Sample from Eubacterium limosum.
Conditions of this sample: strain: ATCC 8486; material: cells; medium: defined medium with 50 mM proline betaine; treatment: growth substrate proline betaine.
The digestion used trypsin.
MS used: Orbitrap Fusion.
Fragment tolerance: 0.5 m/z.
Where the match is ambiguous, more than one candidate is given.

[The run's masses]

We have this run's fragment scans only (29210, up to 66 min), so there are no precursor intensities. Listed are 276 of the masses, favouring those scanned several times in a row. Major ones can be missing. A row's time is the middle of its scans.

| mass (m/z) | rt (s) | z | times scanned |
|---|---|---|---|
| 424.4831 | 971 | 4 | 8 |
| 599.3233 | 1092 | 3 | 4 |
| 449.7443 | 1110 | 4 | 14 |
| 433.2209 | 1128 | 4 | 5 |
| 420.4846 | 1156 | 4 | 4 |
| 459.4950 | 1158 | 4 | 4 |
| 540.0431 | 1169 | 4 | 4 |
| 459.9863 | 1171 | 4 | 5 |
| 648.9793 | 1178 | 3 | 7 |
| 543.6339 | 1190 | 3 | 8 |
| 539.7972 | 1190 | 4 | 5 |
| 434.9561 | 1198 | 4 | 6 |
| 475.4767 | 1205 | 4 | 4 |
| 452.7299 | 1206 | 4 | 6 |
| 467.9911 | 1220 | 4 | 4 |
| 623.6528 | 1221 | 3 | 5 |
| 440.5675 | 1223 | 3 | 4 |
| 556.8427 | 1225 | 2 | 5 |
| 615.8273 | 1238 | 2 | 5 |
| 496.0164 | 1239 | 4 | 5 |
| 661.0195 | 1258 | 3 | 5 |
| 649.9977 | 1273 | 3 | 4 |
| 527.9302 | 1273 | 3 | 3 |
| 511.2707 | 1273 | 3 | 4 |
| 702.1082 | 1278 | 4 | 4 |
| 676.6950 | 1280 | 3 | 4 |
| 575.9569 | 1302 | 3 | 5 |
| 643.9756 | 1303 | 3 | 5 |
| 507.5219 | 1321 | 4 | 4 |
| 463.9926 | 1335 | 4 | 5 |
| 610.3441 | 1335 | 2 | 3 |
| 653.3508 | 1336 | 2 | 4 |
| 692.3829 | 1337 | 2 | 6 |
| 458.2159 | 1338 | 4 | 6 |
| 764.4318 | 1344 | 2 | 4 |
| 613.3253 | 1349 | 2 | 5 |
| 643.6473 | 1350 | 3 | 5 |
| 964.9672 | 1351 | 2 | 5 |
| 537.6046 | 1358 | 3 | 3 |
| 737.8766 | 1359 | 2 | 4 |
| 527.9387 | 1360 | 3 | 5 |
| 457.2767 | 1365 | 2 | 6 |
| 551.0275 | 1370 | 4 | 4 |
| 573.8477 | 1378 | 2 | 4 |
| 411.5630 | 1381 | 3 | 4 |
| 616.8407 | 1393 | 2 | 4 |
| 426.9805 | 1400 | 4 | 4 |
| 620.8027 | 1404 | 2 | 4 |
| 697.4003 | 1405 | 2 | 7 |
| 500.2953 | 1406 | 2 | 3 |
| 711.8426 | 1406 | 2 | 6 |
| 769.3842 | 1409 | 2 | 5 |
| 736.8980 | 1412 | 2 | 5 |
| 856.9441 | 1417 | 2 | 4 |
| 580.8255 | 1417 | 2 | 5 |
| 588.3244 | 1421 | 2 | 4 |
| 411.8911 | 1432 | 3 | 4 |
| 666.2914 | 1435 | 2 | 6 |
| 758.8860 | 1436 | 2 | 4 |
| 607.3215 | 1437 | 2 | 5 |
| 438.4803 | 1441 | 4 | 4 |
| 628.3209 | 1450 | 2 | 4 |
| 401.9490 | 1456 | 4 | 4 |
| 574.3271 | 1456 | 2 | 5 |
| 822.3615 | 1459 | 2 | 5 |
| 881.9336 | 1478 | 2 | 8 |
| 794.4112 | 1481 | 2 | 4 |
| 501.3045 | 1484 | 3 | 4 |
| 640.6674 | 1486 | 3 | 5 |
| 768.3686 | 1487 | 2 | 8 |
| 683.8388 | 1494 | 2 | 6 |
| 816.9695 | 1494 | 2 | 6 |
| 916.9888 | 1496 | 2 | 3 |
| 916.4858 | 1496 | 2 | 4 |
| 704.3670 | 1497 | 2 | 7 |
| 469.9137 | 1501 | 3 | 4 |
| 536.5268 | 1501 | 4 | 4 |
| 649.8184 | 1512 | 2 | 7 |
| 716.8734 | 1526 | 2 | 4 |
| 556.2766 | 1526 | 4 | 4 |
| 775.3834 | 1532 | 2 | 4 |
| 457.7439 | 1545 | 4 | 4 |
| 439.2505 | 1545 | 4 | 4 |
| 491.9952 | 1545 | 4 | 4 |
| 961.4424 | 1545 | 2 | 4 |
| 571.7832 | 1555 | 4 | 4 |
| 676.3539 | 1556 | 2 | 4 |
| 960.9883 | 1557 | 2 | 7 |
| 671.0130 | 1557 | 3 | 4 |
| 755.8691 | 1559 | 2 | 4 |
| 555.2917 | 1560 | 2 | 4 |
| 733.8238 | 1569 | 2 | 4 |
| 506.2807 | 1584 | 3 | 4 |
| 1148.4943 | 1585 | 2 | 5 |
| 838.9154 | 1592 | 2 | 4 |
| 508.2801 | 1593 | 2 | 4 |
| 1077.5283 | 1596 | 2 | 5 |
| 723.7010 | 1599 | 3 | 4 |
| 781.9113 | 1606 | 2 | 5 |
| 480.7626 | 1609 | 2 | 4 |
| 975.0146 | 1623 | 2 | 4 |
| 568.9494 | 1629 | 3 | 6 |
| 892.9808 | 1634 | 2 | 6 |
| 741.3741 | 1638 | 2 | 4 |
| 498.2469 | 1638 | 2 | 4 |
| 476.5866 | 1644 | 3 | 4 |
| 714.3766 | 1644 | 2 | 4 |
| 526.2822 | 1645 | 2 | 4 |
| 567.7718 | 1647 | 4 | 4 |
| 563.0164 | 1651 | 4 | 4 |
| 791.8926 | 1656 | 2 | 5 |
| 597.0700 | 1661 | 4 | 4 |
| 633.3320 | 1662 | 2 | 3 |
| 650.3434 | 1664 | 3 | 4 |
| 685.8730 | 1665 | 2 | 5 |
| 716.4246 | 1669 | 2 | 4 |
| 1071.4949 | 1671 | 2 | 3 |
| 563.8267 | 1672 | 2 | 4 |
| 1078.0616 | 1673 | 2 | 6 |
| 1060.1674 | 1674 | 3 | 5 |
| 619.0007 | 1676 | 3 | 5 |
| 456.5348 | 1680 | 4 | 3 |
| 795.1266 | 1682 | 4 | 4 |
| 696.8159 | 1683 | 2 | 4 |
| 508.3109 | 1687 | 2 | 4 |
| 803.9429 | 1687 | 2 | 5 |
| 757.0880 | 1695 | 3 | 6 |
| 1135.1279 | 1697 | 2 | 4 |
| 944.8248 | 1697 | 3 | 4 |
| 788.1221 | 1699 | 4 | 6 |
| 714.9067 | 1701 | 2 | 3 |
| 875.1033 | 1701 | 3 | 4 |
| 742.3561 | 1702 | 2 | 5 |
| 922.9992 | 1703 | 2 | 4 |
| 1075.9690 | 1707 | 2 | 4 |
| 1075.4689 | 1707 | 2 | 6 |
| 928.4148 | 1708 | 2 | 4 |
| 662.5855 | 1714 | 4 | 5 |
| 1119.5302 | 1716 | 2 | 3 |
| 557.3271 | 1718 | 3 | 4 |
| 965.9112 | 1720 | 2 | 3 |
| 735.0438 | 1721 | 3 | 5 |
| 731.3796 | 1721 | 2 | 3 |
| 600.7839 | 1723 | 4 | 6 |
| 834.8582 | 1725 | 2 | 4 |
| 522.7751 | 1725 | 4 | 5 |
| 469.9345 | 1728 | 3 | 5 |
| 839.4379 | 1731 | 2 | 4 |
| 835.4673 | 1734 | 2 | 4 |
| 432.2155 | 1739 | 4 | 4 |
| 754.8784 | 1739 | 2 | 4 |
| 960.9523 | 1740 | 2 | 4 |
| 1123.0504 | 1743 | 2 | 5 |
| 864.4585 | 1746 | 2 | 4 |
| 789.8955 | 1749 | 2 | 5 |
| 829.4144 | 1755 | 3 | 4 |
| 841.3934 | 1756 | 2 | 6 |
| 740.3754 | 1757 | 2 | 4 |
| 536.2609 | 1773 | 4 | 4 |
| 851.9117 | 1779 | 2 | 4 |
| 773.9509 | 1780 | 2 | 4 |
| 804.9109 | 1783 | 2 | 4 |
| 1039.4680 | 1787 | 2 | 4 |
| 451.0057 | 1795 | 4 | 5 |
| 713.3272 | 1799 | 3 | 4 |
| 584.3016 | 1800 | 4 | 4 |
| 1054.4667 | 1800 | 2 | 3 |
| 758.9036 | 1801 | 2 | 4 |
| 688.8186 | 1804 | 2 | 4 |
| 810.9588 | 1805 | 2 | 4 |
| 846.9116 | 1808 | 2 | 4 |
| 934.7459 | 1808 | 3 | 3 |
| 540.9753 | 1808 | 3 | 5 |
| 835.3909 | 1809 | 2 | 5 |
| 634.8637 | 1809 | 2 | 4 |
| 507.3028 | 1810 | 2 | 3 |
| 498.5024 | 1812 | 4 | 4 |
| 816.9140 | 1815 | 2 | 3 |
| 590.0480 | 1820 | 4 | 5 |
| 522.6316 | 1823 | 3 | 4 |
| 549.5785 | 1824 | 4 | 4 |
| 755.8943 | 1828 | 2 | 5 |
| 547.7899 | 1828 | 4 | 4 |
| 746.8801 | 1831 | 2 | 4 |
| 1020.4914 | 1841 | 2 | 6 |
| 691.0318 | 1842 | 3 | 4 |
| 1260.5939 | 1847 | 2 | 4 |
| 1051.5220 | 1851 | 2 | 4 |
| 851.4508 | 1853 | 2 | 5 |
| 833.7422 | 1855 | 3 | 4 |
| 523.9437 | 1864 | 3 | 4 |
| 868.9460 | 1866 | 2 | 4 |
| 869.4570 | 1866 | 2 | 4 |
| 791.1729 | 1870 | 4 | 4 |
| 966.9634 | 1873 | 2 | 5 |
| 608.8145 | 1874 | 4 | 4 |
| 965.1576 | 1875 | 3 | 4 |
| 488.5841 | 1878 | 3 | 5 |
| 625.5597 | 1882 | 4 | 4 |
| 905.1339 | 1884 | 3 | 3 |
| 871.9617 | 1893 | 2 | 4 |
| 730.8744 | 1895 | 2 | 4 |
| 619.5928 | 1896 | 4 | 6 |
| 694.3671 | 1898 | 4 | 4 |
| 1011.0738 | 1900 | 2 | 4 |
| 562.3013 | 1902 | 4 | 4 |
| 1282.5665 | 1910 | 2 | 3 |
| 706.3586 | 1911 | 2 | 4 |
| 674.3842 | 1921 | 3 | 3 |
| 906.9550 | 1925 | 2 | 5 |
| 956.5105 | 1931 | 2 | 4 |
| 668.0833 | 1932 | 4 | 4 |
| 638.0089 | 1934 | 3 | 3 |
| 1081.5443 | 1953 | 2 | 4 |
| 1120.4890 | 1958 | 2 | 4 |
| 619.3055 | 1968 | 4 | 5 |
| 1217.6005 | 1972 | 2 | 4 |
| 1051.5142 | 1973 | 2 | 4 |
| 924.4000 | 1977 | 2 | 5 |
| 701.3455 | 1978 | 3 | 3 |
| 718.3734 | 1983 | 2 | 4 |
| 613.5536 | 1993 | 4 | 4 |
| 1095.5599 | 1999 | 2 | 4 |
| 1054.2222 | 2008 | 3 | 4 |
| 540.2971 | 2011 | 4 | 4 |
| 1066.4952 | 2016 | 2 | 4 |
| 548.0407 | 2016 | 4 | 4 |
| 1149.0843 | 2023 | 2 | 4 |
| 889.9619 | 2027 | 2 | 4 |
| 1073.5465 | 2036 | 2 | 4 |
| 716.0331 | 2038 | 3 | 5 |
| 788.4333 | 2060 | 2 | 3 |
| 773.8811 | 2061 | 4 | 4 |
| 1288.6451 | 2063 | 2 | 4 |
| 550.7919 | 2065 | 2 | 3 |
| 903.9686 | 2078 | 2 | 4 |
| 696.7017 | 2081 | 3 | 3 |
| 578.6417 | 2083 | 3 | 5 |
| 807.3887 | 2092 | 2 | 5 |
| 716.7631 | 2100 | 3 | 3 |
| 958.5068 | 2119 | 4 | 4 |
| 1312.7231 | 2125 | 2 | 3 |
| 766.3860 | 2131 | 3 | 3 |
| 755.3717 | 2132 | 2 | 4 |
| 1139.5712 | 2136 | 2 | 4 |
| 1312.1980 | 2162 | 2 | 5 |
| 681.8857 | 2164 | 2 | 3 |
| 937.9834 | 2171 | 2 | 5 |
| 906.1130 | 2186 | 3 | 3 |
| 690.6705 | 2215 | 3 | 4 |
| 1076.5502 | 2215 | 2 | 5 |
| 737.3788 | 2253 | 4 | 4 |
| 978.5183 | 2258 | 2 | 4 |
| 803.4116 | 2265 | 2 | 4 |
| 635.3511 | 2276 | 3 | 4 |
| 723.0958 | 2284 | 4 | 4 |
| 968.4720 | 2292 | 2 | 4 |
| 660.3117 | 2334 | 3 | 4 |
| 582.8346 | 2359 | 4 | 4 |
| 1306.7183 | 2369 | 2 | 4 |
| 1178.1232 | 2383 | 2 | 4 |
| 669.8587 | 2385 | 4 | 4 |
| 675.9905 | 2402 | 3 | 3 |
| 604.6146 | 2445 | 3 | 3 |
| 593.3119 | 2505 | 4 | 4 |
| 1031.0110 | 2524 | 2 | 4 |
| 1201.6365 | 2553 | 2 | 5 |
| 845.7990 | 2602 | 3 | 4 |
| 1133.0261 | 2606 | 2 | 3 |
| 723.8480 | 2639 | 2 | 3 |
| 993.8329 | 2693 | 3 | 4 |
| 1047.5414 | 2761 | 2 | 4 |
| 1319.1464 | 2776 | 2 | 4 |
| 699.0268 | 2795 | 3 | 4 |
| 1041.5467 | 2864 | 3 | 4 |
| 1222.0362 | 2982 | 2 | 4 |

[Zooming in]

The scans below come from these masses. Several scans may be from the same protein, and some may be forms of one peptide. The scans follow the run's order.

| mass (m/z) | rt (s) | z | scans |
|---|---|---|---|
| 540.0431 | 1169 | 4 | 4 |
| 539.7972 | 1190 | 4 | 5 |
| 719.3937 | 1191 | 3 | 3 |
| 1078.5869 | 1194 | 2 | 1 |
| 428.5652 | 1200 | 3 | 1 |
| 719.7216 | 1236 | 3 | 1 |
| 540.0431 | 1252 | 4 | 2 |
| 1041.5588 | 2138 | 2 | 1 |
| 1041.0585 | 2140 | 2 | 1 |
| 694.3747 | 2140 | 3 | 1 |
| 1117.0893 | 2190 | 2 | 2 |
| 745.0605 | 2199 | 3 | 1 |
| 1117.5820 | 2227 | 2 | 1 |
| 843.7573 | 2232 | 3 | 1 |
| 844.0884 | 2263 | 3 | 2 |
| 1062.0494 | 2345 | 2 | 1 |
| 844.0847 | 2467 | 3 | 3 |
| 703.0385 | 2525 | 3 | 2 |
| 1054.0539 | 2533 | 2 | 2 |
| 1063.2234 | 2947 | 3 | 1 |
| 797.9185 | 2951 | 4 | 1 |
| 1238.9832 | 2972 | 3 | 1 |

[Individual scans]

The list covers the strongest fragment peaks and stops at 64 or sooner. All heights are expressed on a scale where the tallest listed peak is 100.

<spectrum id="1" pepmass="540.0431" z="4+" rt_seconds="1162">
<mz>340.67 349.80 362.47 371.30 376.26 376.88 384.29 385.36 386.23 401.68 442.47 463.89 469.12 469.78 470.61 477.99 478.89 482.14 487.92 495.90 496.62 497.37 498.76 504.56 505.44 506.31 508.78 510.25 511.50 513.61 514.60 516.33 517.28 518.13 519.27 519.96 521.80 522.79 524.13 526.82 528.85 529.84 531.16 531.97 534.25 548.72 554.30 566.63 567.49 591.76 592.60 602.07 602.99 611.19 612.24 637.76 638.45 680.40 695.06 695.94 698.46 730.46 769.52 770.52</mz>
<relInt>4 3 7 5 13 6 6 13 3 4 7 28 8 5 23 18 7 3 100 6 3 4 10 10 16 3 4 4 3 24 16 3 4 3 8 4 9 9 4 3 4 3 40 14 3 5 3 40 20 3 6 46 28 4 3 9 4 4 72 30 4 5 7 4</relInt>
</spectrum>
Ion assignments:
* 384.29 = b4
* 385.36 = b8²⁺
* 463.89 = y14³⁺
* 477.99 = b10²⁺
* 497.37 = b5
* 513.61 = b11²⁺
* 566.63 = y11²⁺
* 602.07 = y12²⁺ or y5
* 637.76 = y13²⁺ or b20³⁺
* 695.06 = y14²⁺
* 698.46 = b7
Match: KAAILNSANAAAAN(+0.98)TTAKPETK
ID confidence: 75%
Lower-ranked matches: another sequence or form, 25%

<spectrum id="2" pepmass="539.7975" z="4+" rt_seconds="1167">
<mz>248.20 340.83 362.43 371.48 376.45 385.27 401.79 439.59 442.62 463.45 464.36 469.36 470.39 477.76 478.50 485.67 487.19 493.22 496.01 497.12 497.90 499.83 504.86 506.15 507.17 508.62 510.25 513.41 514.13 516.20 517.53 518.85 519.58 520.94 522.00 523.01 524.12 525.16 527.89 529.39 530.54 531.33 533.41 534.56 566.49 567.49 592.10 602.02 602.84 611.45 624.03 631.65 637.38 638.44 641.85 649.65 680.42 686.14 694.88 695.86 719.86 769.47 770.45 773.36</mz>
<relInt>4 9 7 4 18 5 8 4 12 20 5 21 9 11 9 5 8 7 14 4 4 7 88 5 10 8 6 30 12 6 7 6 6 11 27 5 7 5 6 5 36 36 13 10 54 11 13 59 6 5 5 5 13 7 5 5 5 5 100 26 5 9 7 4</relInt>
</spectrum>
Ion assignments:
* 248.20 = y2
* 463.45 = y14³⁺
* 477.76 = b10²⁺
* 487.19 = y15³⁺
* 513.41 = b11²⁺
* 566.49 = y11²⁺
* 602.02 = y12²⁺
* 611.45 = b6
* 637.38 = y13²⁺ or b20³⁺
* 680.42 = b7-H2O
* 769.47 = b8
* 773.36 = y16²⁺
Match: KAAILNSANAAAANTTAKPETK
ID confidence: 99%

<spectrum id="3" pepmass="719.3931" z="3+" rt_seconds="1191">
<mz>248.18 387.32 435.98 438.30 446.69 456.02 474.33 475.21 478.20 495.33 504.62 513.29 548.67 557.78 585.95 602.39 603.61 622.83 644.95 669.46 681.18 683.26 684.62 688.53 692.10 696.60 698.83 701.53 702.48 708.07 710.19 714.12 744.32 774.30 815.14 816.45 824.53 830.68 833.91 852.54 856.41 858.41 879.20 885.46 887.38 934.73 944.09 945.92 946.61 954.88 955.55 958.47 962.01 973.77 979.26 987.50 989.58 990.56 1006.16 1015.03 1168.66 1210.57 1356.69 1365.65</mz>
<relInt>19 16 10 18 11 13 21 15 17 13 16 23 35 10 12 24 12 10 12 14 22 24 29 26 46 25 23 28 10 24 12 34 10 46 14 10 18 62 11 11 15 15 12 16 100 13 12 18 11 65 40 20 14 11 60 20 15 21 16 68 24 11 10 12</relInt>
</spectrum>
Ion assignments:
* 248.18 = y2
* 438.30 = y8²⁺
* 474.33 = y4
* 495.33 = y9²⁺
* 513.29 = b11²⁺
* 548.67 = b12²⁺
* 602.39 = y5
* 692.10 = b15²⁺
* 774.30 = y7
* 830.68 = y17²⁺
* 887.38 = y18²⁺
* 954.88 = b20²⁺ or b10
* 979.26 = y20²⁺
* 989.58 = y9
* 1015.03 = y21²⁺
Match: KAAILNSANAAAANTTAKPETK
ID confidence: 99%

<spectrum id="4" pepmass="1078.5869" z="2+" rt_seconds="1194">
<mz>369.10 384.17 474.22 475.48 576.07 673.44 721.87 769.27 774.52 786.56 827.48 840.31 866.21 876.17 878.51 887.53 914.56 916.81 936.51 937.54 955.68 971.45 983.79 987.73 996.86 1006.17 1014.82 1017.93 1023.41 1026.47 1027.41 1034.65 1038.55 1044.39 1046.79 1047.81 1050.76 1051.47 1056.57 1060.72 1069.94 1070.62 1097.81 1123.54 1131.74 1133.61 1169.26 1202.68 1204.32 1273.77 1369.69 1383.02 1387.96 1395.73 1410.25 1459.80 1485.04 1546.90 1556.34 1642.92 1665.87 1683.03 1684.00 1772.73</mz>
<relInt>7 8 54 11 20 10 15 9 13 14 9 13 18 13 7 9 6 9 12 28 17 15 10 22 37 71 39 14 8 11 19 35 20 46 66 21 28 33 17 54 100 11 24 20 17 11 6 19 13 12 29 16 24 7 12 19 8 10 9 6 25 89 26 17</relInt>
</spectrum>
Same neutral mass as scan 3, at another charge and at about the same time. The peaks in common include scan 3's y4, y7 and y21²⁺.
Ion assignments:
* 384.17 = b4
* 474.22 = y4
* 673.44 = y6
* 774.52 = y7
* 936.51 = b10-H2O
* 937.54 = b10-NH3
* 1014.82 = y21²⁺
* 1060.72 = y10
* 1069.94 = precursor-H2O²⁺
* 1131.74 = y11
* 1202.68 = y12
* 1273.77 = y13
* 1383.02 = b15
* 1387.96 = y14
* 1642.92 = y17-NH3
* 1665.87 = b18-NH3
* 1683.03 = b18
* 1684.00 = b18 13C
Match: KAAILNSANAAAANTTAKPETK
ID confidence: 90%

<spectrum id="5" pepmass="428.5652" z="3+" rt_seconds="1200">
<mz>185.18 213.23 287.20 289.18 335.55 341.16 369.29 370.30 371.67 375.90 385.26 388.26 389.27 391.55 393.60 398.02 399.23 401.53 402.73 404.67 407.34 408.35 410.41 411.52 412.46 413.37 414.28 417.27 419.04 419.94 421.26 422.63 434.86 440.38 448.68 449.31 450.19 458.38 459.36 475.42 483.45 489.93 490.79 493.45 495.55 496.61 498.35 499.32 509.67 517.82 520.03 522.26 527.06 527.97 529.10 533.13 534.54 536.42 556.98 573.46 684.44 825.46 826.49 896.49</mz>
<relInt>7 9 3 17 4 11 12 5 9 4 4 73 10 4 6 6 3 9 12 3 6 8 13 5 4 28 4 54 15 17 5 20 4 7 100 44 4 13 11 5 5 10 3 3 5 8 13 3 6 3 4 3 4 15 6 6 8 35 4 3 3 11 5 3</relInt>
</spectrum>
Ion assignments:
* 213.23 = b2
* 287.20 = y5²⁺
* 289.18 = y2
* 369.29 = b4
* 388.26 = y3
* 389.27 = y3 13C
* 401.53 = y8²⁺
* 408.35 = b5-H2O
* 413.37 = b10²⁺
* 422.63 = precursor-H2O³⁺
* 448.68 = b11²⁺
* 458.38 = y10²⁺
* 483.45 = b6
* 498.35 = b12²⁺
* 536.42 = y12²⁺
* 573.46 = y5
* 825.46 = b10
* 826.49 = b10 13C
* 896.49 = b11
Match: VIGVGGGGNNAVNR
ID confidence: 99%

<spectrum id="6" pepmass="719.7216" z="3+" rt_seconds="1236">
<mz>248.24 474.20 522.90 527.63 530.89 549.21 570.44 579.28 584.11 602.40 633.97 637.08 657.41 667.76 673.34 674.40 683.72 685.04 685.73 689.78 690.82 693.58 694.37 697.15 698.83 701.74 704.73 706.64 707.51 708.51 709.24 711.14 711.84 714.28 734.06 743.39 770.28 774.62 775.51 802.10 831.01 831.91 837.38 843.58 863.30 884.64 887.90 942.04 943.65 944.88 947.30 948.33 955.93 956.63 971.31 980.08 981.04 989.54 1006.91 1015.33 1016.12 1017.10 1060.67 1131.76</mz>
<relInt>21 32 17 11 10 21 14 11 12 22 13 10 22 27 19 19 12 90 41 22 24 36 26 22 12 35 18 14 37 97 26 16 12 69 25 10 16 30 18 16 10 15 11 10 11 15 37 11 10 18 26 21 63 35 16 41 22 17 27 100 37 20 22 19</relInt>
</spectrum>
Compared with scan 4, this peptide measures about 0.98 Da heavier. Shared peaks include that scan's y4, y6, y7, y10 and y11.
Ion assignments:
* 248.24 = y2
* 474.20 = y4
* 530.89 = y10²⁺
* 602.40 = y5
* 673.34 = y6
* 774.62 = y7
* 775.51 = y7 13C
* 831.01 = y17²⁺
* 884.64 = b9
* 887.90 = y18²⁺
* 955.93 = b20²⁺
* 989.54 = y9
* 1015.33 = y21²⁺
* 1060.67 = y10
* 1131.76 = y11
Match: KAAILN(+0.98)SANAAAANTTAKPETK
ID confidence: 70%
Lower-ranked matches: KAAILNSAN(+0.98)AAAANTTAKPETK, 25%

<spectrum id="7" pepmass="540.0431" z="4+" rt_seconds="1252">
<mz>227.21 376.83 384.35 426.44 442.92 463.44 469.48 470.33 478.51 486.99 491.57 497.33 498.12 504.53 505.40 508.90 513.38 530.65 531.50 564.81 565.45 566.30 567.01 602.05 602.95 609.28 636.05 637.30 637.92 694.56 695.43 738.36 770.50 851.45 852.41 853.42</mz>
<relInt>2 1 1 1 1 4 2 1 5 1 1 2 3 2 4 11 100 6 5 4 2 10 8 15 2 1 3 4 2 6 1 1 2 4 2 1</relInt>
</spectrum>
Relative to scan 2, this peptide measures about 0.98 Da heavier. The peaks in common include that scan's b11²⁺, y11²⁺, y12²⁺ and y14³⁺.
Ion assignments:
* 463.44 = y14³⁺
* 478.51 = b10²⁺
* 513.38 = b11²⁺
* 566.30 = y11²⁺
* 602.05 = y12²⁺
* 637.30 = y13²⁺
* 694.56 = y14²⁺
Match: KAAILN(+0.98)SANAAAANTTAKPETK
ID confidence: 65%
Lower-ranked matches: KAAILNSAN(+0.98)AAAANTTAKPETK, 15%; another sequence or form, 20%

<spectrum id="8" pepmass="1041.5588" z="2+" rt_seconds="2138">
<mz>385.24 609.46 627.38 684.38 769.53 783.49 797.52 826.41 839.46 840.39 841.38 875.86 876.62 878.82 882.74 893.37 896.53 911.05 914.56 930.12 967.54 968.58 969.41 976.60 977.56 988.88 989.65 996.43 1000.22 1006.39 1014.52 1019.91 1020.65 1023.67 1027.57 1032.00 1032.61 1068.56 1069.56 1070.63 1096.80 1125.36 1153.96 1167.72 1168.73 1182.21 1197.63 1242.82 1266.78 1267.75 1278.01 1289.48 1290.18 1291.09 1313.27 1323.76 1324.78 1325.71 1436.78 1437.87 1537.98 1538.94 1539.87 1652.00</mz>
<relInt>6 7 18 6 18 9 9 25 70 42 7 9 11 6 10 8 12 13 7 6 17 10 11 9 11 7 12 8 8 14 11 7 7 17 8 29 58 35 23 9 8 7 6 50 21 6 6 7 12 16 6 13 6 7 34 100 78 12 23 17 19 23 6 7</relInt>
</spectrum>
Ion assignments:
* 627.38 = b6-H2O
* 769.53 = y14²⁺
* 797.52 = b8-H2O
* 839.46 = y7
* 840.39 = y7 13C
* 882.74 = y16²⁺
* 896.53 = b9-H2O
* 911.05 = y17²⁺
* 914.56 = b9
* 967.54 = y8
* 968.58 = y8 13C
* 976.60 = y18²⁺
* 1032.00 = precursor-H2O²⁺
* 1068.56 = y9
* 1069.56 = y9 13C
* 1167.72 = y10
* 1168.73 = y10 13C
* 1242.82 = b12
* 1266.78 = y11
* 1323.76 = y12
* 1324.78 = y12 13C
* 1436.78 = y13
* 1437.87 = y13 13C
* 1537.98 = y14
Match: EMGILTIGVVTKPFSFEGR isolated at M+1
ID confidence: 99%

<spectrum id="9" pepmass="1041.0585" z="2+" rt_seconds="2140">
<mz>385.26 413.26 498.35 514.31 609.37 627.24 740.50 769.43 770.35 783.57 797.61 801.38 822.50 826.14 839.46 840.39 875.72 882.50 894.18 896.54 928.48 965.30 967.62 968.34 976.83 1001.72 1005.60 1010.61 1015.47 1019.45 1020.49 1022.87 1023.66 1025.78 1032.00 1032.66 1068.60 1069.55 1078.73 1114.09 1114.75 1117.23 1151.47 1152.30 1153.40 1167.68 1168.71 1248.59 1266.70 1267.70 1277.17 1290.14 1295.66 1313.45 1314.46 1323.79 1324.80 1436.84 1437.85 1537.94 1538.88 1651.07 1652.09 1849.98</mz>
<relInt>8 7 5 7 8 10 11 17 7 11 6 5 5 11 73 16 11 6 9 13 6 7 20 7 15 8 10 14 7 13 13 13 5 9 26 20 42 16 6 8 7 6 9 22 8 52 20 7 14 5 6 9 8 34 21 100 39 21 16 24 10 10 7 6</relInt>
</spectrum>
Ion assignments:
* 413.26 = b4-H2O
* 627.24 = b6-H2O
* 740.50 = b7-H2O
* 769.43 = y14²⁺
* 797.61 = b8-H2O
* 822.50 = y7-NH3
* 826.14 = y15²⁺
* 839.46 = y7
* 840.39 = y7 13C
* 882.50 = y16²⁺
* 896.54 = b9-H2O
* 967.62 = y8
* 976.83 = y18²⁺
* 1032.00 = precursor-H2O²⁺
* 1068.60 = y9
* 1069.55 = y9 13C
* 1114.75 = b11
* 1167.68 = y10
* 1168.71 = y10 13C
* 1248.59 = y11-H2O
* 1266.70 = y11
* 1267.70 = y11 13C
* 1323.79 = y12
* 1324.80 = y12 13C
* 1436.84 = y13
* 1437.85 = y13 13C
* 1537.94 = y14
* 1538.88 = y14 13C
* 1651.07 = y15
* 1652.09 = y15 13C
* 1849.98 = b17
Match: EMGILTIGVVTKPFSFEGR
ID confidence: 99%

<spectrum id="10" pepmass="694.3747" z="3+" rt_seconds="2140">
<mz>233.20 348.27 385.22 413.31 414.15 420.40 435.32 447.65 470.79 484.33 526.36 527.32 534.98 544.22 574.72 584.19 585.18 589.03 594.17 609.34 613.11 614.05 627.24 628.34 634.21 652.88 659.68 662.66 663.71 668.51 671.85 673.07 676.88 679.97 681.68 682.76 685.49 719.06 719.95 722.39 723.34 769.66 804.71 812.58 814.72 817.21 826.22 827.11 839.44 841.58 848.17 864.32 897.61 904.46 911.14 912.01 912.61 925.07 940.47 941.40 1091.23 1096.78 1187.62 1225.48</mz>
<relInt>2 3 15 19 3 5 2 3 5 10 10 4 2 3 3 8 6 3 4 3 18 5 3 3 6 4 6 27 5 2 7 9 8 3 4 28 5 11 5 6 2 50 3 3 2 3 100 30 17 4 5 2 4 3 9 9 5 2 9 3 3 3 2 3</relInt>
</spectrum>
The same neutral mass as scan 9, at another charge and at about the same time. Shared peaks include scan 9's y7, y14²⁺ and y15²⁺.
Ion assignments:
* 233.20 = a2
* 413.31 = b4-H2O
* 414.15 = b4-H2O 13C
* 484.33 = y8²⁺
* 526.36 = b5-H2O or y9-NH3²⁺
* 534.98 = y9²⁺
* 544.22 = b5
* 613.11 = b12-H2O²⁺
* 627.24 = b6-H2O
* 662.66 = y12²⁺
* 719.06 = y13²⁺
* 769.66 = y14²⁺
* 826.22 = y15²⁺
* 839.44 = y7
* 911.14 = y17²⁺
Match: EMGILTIGVVTKPFSFEGR
ID confidence: 99%

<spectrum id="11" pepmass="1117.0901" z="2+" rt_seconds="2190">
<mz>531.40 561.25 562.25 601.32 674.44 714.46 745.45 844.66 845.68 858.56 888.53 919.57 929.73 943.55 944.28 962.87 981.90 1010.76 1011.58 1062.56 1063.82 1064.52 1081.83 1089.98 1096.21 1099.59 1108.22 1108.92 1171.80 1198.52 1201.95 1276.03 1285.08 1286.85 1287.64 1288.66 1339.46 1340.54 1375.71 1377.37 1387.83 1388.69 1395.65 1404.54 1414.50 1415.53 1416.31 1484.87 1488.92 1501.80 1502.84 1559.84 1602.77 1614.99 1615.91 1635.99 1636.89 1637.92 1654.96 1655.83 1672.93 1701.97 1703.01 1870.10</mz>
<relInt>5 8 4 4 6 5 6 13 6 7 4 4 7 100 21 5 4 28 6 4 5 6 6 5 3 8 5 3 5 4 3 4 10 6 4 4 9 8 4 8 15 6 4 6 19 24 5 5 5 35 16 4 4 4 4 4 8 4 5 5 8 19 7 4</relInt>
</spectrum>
Ion assignments:
* 561.25 = y5
* 562.25 = y5 13C
* 601.32 = b6-H2O
* 674.44 = y6
* 714.46 = b7-H2O
* 745.45 = y7
* 858.56 = y8
* 919.57 = a9
* 929.73 = y9
* 1062.56 = b10
* 1108.22 = precursor-H2O²⁺
* 1171.80 = y11
* 1286.85 = y12
* 1375.71 = b13
* 1387.83 = y13
* 1388.69 = y13 13C
* 1484.87 = y14-NH3
* 1488.92 = b14
* 1501.80 = y14
* 1502.84 = y14 13C
* 1559.84 = b15
* 1614.99 = y15
* 1615.91 = y15 13C
* 1654.96 = b16-H2O
* 1672.93 = b16
* 1701.97 = y16
* 1703.01 = y16 13C
* 1870.10 = b18-NH3
Match: GVDFISINTDNQALALTLAEK
ID confidence: 99%

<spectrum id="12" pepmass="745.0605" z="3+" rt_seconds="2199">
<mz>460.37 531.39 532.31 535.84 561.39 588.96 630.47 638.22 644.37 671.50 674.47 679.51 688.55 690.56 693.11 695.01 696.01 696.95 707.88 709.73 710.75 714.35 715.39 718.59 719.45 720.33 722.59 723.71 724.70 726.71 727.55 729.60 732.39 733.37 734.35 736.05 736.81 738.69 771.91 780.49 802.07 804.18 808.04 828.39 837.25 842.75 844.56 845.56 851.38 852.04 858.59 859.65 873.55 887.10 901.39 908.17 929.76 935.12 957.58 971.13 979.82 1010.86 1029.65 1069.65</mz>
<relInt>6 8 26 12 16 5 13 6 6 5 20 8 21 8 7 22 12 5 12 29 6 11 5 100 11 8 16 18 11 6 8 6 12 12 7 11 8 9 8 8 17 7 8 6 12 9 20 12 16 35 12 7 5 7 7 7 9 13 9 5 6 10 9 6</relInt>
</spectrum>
Same neutral mass as scan 11, at another charge and at about the same time. The peaks in common include scan 11's y5, y6, y8 and y9.
Ion assignments:
* 460.37 = y4
* 532.31 = b5
* 561.39 = y5
* 588.96 = b11²⁺
* 674.47 = y6
* 688.55 = b13²⁺
* 732.39 = b7
* 736.05 = b14-H2O²⁺
* 780.49 = b15²⁺
* 808.04 = y15²⁺
* 837.25 = b16²⁺
* 858.59 = y8
* 859.65 = y8 13C
* 908.17 = y17²⁺
* 929.76 = y9
* 935.12 = b18-H2O²⁺
Match: GVDFISINTDNQALALTLAEK
ID confidence: 90%

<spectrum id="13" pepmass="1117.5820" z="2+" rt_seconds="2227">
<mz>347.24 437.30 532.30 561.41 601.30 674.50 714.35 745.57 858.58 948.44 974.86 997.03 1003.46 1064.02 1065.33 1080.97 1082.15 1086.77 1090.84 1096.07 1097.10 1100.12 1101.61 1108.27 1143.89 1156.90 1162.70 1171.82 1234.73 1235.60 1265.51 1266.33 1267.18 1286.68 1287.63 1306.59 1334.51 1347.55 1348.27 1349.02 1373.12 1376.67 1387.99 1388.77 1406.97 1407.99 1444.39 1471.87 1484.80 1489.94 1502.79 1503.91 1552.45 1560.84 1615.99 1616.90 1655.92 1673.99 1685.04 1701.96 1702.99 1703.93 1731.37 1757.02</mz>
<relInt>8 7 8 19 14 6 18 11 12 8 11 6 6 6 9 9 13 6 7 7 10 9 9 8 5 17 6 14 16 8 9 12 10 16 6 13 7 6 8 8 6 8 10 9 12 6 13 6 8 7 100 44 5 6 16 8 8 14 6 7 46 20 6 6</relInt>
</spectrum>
Against scan 11, this peptide measures about 0.98 Da heavier. Shared peaks include scan 11's y5, y6, y7, y8, y11, y12 and y13.
Ion assignments:
* 347.24 = y3
* 532.30 = b5
* 561.41 = y5
* 601.30 = b6-H2O
* 674.50 = y6
* 714.35 = b7-H2O
* 745.57 = y7
* 858.58 = y8
* 948.44 = b9
* 1171.82 = y11
* 1286.68 = y12
* 1376.67 = b13
* 1387.99 = y13
* 1471.87 = b14-H2O
* 1484.80 = y14-H2O
* 1489.94 = b14
* 1502.79 = y14
* 1503.91 = y14 13C
* 1560.84 = b15
* 1615.99 = y15
* 1616.90 = y15 13C
* 1655.92 = b16-H2O
* 1673.99 = b16
* 1685.04 = y16-H2O
* 1702.99 = y16
* 1703.93 = y16 13C
* 1757.02 = b17-H2O
Match: GVDFISIN(+0.98)TDNQALALTLAEK
ID confidence: 95%

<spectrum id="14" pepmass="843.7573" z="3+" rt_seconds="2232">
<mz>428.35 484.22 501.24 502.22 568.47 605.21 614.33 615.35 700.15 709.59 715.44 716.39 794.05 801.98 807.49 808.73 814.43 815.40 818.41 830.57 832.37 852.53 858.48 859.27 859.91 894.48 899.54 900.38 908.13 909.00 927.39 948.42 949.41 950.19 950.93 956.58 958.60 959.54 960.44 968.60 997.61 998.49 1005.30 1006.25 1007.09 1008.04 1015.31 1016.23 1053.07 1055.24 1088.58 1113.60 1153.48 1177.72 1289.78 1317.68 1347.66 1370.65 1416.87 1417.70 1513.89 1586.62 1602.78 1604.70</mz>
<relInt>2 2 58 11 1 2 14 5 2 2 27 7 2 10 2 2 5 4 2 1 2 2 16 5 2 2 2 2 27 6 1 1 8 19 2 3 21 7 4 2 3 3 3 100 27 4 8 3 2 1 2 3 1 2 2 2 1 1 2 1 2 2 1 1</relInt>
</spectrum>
Ion assignments:
* 501.24 = y4
* 502.22 = y4 13C
* 614.33 = y5
* 615.35 = y5 13C
* 715.44 = y6
* 716.39 = y6 13C
* 801.98 = b15²⁺
* 814.43 = y7
* 858.48 = b16²⁺
* 908.13 = b17²⁺
* 949.41 = b18-H2O²⁺
* 958.60 = b18²⁺
* 1006.25 = b19-H2O²⁺
* 1015.31 = b19²⁺
* 1113.60 = y10
* 1317.68 = b12
* 1602.78 = b15
Match: NAQIASDFLQDNVDALVTIPNDR
ID confidence: 99%

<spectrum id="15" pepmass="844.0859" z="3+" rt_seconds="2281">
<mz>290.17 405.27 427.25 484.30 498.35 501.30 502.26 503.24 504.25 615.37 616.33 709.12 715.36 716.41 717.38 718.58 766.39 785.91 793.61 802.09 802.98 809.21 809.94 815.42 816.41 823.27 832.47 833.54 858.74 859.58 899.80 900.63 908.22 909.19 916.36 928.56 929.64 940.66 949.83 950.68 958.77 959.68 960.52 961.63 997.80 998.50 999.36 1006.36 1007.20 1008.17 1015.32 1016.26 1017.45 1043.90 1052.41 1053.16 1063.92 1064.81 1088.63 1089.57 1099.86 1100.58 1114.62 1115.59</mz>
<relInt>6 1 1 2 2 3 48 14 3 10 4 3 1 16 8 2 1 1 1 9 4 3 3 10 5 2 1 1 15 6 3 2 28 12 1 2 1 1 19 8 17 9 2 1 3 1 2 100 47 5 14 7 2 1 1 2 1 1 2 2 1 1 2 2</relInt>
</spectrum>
Relative to scan 14, the neutral mass is about 0.99 Da heavier. Shared peaks include that scan's b15²⁺, b16²⁺, b17²⁺, b18²⁺ and b19²⁺.
Ion assignments:
* 290.17 = y2
* 502.26 = y4
* 503.24 = y4 13C
* 615.37 = y5
* 616.33 = y5 13C
* 709.12 = b13²⁺
* 716.41 = y6
* 717.38 = y6 13C
* 802.09 = b15²⁺
* 815.42 = y7
* 816.41 = y7 13C
* 858.74 = b16²⁺
* 908.22 = b17²⁺
* 928.56 = y8
* 929.64 = y8 13C
* 958.77 = b18²⁺
* 960.52 = b9
* 961.63 = b9 13C
* 1006.36 = b19-H2O²⁺
* 1015.32 = b19²⁺
* 1088.63 = b10
* 1089.57 = b10 13C
Match: NAQIASDFLQDNVDALVTIPN(+0.98)DR
ID confidence: 98%

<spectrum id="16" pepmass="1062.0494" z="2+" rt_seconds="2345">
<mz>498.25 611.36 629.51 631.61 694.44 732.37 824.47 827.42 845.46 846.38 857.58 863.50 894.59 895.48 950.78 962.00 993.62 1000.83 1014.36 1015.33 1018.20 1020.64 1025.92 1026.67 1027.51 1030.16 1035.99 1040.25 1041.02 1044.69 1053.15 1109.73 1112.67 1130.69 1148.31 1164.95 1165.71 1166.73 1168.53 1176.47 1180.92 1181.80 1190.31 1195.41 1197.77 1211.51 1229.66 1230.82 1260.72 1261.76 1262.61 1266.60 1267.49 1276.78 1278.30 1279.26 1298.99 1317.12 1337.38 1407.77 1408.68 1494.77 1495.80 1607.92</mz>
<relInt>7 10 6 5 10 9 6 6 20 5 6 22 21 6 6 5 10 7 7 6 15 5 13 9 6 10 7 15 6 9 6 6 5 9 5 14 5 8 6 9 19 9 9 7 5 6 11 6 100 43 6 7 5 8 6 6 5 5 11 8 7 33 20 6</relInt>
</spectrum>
Ion assignments:
* 498.25 = b5-H2O
* 611.36 = b6-H2O
* 629.51 = b6
* 694.44 = y6
* 845.46 = b8-H2O
* 846.38 = b8-H2O 13C
* 863.50 = b8
* 894.59 = y8
* 895.48 = y8 13C
* 962.00 = y18²⁺
* 993.62 = y9
* 1053.15 = precursor-H2O²⁺
* 1112.67 = b11-H2O
* 1130.69 = b11
* 1229.66 = b12
* 1230.82 = b12 13C
* 1260.72 = y12
* 1261.76 = y12 13C
* 1407.77 = y13
* 1408.68 = y13 13C
* 1494.77 = y14
* 1495.80 = y14 13C
* 1607.92 = y15
Match: SISDLISM(+15.99)PGLVSLDFADVK
ID confidence: 99%

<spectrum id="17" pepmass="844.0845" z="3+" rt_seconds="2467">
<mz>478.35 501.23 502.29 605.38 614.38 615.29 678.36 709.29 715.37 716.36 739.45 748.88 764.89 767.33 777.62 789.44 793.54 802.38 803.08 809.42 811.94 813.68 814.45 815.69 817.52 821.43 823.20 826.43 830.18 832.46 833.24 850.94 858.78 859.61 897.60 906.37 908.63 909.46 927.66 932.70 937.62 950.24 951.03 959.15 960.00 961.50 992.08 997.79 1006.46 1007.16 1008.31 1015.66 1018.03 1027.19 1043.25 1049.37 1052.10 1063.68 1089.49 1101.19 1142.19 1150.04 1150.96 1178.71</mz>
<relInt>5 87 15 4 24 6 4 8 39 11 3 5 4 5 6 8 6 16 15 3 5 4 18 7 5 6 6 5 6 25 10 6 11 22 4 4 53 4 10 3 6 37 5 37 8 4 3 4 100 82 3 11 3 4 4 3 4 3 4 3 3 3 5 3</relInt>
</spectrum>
Same precursor as scan 15, but 3 min later. A modification may sit on another residue here, which would move the fragments between the two sites. Recurring here: that scan's b13²⁺, b15²⁺, b16²⁺, b17²⁺, b18²⁺ and b19²⁺.
Ion assignments:
* 501.23 = y4
* 502.29 = y4 13C
* 614.38 = y5
* 615.29 = y5 13C
* 709.29 = b13²⁺
* 715.37 = y6
* 716.36 = y6 13C
* 802.38 = b15²⁺
* 814.45 = y7
* 858.78 = b16²⁺
* 908.63 = b17²⁺
* 927.66 = y8
* 950.24 = b18-H2O²⁺
* 959.15 = b18²⁺
* 961.50 = b9
* 1006.46 = b19-H2O²⁺
* 1015.66 = b19²⁺
* 1052.10 = y19²⁺
* 1089.49 = b10
Match: N(+0.98)AQIASDFLQDNVDALVTIPNDR
ID confidence: 50%
Lower-ranked matches: NAQ(+0.98)IASDFLQDNVDALVTIPNDR, 30%; another sequence or form, 20%

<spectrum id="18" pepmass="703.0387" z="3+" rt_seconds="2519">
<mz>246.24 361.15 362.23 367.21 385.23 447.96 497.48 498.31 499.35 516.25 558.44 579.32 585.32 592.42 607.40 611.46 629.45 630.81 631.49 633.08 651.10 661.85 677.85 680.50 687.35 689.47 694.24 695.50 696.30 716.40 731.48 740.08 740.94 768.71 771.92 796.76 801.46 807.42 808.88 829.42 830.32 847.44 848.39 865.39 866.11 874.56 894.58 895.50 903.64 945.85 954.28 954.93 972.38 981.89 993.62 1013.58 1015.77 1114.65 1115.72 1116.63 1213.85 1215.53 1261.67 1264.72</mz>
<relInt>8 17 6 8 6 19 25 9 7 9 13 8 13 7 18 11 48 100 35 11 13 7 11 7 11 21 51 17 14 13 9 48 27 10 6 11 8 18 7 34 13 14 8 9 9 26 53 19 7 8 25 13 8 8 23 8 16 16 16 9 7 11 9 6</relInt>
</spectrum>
Against scan 16, the neutral mass is about 15.99 Da lighter. Recurring here: that scan's b6, y6, y8 and y9. Shifted by that mass, divided by the ion's charge: that scan's b8 to 847.44, b11 to 1114.65, b12 to 1213.85, y18²⁺ to 954.28.
Ion assignments:
* 246.24 = y2
* 361.15 = y3
* 385.23 = b4-H2O
* 447.96 = y8²⁺
* 497.48 = y9²⁺
* 516.25 = b5
* 579.32 = y5
* 607.40 = b12²⁺
* 611.46 = b6-H2O
* 629.45 = b6
* 630.81 = y12²⁺
* 651.10 = b13²⁺
* 694.24 = y6
* 716.40 = b7
* 740.08 = y14²⁺
* 796.76 = y15²⁺
* 807.42 = y7
* 829.42 = b8-H2O or b16-H2O²⁺
* 847.44 = b8
* 848.39 = b8 13C
* 894.58 = y8
* 895.50 = y8 13C
* 954.28 = y18²⁺
* 993.62 = y9
* 1114.65 = b11
* 1213.85 = b12
Match: SISDLISMPGLVSLDFADVK
ID confidence: 99%

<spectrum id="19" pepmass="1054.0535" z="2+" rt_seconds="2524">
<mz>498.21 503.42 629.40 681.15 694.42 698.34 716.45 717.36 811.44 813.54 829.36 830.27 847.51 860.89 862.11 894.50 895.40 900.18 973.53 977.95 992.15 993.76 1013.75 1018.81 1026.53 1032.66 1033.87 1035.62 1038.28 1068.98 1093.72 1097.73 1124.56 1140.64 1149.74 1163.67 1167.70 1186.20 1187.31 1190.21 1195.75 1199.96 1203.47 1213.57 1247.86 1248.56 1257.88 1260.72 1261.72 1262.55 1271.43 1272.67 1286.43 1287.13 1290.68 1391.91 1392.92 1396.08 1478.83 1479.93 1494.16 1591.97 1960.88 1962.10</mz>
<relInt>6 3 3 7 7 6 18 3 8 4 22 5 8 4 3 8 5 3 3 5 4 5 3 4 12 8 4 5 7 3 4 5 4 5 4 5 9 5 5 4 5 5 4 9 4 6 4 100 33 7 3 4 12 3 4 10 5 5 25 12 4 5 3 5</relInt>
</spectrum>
Same neutral mass as scan 18, at another charge and at about the same time. Recurring here: scan 18's b6, b7, b8, b12, y6 and y8.
Ion assignments:
* 629.40 = b6
* 694.42 = y6
* 716.45 = b7
* 717.36 = b7 13C
* 829.36 = b8-H2O
* 830.27 = b8-H2O 13C
* 847.51 = b8
* 894.50 = y8
* 895.40 = y8 13C
* 973.53 = a10
* 1163.67 = y11
* 1195.75 = b12-H2O
* 1213.57 = b12
* 1260.72 = y12
* 1261.72 = y12 13C
* 1391.91 = y13
* 1392.92 = y13 13C
* 1478.83 = y14
* 1479.93 = y14 13C
* 1591.97 = y15
Match: SISDLISMPGLVSLDFADVK
ID confidence: 90%

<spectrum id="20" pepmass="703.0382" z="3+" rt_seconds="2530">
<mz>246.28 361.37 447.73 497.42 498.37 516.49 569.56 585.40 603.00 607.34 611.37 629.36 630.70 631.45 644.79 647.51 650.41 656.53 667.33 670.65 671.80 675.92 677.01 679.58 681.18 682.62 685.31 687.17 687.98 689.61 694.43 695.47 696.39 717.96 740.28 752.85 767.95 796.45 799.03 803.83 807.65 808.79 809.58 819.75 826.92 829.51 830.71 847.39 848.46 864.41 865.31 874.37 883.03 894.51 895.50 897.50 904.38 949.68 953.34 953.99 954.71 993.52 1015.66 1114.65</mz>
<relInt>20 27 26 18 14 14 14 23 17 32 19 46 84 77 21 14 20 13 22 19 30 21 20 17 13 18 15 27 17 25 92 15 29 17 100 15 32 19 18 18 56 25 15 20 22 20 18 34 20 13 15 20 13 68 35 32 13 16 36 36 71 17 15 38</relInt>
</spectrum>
The same neutral mass as scan 19, in a different charge state and at about the same time. Shared peaks include scan 19's b6, b8, y6 and y8.
Ion assignments:
* 246.28 = y2
* 361.37 = y3
* 497.42 = y9²⁺
* 516.49 = b5
* 607.34 = b12²⁺
* 611.37 = b6-H2O
* 629.36 = b6
* 630.70 = y12²⁺
* 694.43 = y6
* 695.47 = y6 13C
* 696.39 = y13²⁺
* 740.28 = y14²⁺
* 796.45 = y15²⁺
* 807.65 = y7
* 808.79 = y7 13C
* 829.51 = b8-H2O or b16-H2O²⁺
* 847.39 = b8
* 848.46 = b8 13C
* 874.37 = b17²⁺
* 894.51 = y8
* 895.50 = y8 13C
* 953.99 = y18²⁺
* 993.52 = y9
* 1114.65 = b11
Match: SISDLISMPGLVSLDFADVK
ID confidence: 99%

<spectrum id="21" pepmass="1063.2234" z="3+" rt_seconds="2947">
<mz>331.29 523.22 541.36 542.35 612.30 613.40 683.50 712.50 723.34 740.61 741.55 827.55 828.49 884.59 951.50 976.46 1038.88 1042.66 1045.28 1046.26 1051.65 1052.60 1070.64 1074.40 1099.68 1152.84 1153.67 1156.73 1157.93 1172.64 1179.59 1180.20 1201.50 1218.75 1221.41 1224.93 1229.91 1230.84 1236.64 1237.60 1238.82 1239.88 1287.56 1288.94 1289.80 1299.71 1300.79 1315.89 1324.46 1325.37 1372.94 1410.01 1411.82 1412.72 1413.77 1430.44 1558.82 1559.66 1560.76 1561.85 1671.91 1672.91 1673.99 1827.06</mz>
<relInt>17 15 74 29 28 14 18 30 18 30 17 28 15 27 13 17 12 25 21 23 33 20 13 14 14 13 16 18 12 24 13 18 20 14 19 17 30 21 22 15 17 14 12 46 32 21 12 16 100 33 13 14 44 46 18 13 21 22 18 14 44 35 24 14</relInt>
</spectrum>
Ion assignments:
* 331.29 = y3
* 541.36 = y5
* 542.35 = y5 13C
* 683.50 = y7
* 712.50 = b7
* 740.61 = y8
* 741.55 = y8 13C
* 827.55 = y9
* 828.49 = y9 13C
* 884.59 = y10
* 951.50 = b9-H2O or b18²⁺
* 1042.66 = y12
* 1045.28 = b20²⁺
* 1070.64 = b10
* 1099.68 = y13
* 1152.84 = b23²⁺
* 1156.73 = y14
* 1157.93 = y14 13C
* 1224.93 = b25²⁺
* 1229.91 = y26-H2O²⁺
* 1238.82 = y26²⁺
* 1288.94 = b27²⁺
* 1324.46 = b28²⁺
* 1372.94 = b29²⁺
* 1411.82 = b13
* 1412.72 = b13 13C
* 1558.82 = b14
* 1559.66 = b14 13C
* 1671.91 = b15
* 1672.91 = b15 13C
Match: DAIADLIQETDLLFITAGMGGGTGSGAAPIIAK
ID confidence: 99%

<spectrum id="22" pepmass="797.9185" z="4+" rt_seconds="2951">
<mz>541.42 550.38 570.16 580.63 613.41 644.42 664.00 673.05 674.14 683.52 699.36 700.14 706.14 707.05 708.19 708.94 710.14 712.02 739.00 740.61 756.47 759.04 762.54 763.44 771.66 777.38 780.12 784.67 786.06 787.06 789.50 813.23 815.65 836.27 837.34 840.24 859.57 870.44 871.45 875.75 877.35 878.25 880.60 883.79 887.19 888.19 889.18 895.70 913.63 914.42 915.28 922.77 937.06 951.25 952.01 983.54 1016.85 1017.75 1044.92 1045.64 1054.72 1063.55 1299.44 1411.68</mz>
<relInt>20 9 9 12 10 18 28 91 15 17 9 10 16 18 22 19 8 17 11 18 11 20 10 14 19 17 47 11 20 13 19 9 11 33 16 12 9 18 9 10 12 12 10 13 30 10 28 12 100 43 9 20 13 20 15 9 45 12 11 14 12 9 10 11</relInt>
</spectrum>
Ion assignments:
* 541.42 = y5
* 673.05 = y16²⁺
* 683.52 = y7
* 740.61 = y8
* 759.04 = y18²⁺
* 780.12 = b14²⁺
* 815.65 = y19²⁺
* 887.19 = b16²⁺
* 889.18 = y20²⁺
* 913.63 = b17-H2O²⁺
* 922.77 = b17²⁺
* 951.25 = b18²⁺
* 1016.85 = b19²⁺
* 1411.68 = b13
Match: DAIADLIQETDLLFITAGMGGGTGSGAAPIIAK isolated at M+1
ID confidence: 90%

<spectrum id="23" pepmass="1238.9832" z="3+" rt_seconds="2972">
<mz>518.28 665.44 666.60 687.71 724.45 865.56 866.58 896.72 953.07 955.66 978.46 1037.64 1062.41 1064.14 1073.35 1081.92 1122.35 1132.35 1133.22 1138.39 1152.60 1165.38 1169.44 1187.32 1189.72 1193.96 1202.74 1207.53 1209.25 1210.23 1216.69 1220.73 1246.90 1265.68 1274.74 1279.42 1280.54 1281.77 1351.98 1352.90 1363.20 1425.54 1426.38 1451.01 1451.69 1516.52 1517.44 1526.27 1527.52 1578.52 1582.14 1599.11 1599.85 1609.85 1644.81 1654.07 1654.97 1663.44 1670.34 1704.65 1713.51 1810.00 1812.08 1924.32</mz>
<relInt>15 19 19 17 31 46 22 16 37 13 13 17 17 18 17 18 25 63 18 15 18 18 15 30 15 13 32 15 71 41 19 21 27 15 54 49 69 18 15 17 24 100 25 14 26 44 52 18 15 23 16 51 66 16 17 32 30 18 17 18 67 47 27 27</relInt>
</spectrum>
Ion assignments:
* 518.28 = y4
* 665.44 = y5
* 724.45 = b7
* 865.56 = y7
* 866.58 = y7 13C
* 896.72 = y16²⁺ or b18-H2O²⁺
* 953.07 = y17²⁺
* 978.46 = y8
* 1081.92 = y20²⁺
* 1132.35 = b22²⁺
* 1209.25 = b24-H2O²⁺
* 1246.90 = b25²⁺
* 1279.42 = y11
* 1425.54 = b28²⁺
* 1451.69 = y13
* 1516.52 = b30-H2O²⁺
* 1599.11 = b31²⁺
* 1644.81 = y31²⁺
* 1654.07 = b16
* 1654.97 = b16 13C
* 1663.44 = b32²⁺
* 1810.00 = b18
Match: EAILSPLLETEIDGATGVLLNITAGEDLSLFEVDR isolated at M+1
ID confidence: 90%

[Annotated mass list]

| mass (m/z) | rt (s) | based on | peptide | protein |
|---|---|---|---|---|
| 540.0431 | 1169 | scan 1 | KAAILNSANAAAAN(+0.98)TTAKPETK (uncertain) | ftsZ, if the peptide is right |
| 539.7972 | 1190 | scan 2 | KAAILNSANAAAANTTAKPETK | ftsZ |
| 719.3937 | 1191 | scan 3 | KAAILNSANAAAANTTAKPETK | ftsZ |
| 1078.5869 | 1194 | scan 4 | KAAILNSANAAAANTTAKPETK | ftsZ |
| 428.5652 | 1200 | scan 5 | VIGVGGGGNNAVNR | ftsZ |
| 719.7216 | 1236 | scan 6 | KAAILN(+0.98)SANAAAANTTAKPETK (site uncertain) | ftsZ |
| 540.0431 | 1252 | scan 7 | KAAILN(+0.98)SANAAAANTTAKPETK (uncertain) | ftsZ, if the peptide is right |
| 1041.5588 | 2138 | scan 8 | EMGILTIGVVTKPFSFEGR isolated at M+1 | ftsZ |
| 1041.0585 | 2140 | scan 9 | EMGILTIGVVTKPFSFEGR | ftsZ |
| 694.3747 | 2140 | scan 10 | EMGILTIGVVTKPFSFEGR | ftsZ |
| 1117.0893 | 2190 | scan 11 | GVDFISINTDNQALALTLAEK | ftsZ |
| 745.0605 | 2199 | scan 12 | GVDFISINTDNQALALTLAEK | ftsZ |
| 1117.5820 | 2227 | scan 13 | GVDFISIN(+0.98)TDNQALALTLAEK | ftsZ |
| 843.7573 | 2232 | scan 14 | NAQIASDFLQDNVDALVTIPNDR | ftsZ |
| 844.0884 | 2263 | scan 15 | NAQIASDFLQDNVDALVTIPN(+0.98)DR | ftsZ |
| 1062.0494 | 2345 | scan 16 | SISDLISM(+15.99)PGLVSLDFADVK | ftsZ |
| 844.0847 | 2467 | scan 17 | N(+0.98)AQIASDFLQDNVDALVTIPNDR (uncertain) | ftsZ, if the peptide is right |
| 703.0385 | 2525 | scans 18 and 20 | SISDLISMPGLVSLDFADVK | ftsZ |
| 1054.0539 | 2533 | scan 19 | SISDLISMPGLVSLDFADVK | ftsZ |
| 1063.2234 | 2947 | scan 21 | DAIADLIQETDLLFITAGMGGGTGSGAAPIIAK | ftsZ |
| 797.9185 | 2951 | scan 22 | DAIADLIQETDLLFITAGMGGGTGSGAAPIIAK isolated at M+1 | ftsZ |
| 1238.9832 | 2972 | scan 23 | EAILSPLLETEIDGATGVLLNITAGEDLSLFEVDR isolated at M+1 | ftsZ |

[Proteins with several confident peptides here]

- Scans 2, 3, 4, 5, 6, 8, 9, 10, 11, 12, 13, 14, 15, 16, 18, 19, 20, 21, 22 and 23: 8 peptides of Cell division protein FtsZ (ftsZ, A0AAC9QXG7). These scans cover residues 16-29, 37-57, 87-119, 123-141, 146-168, 196-215, 243-277 and 325-346 of its 364 residues. Scans 1, 7 and 17 may belong here too.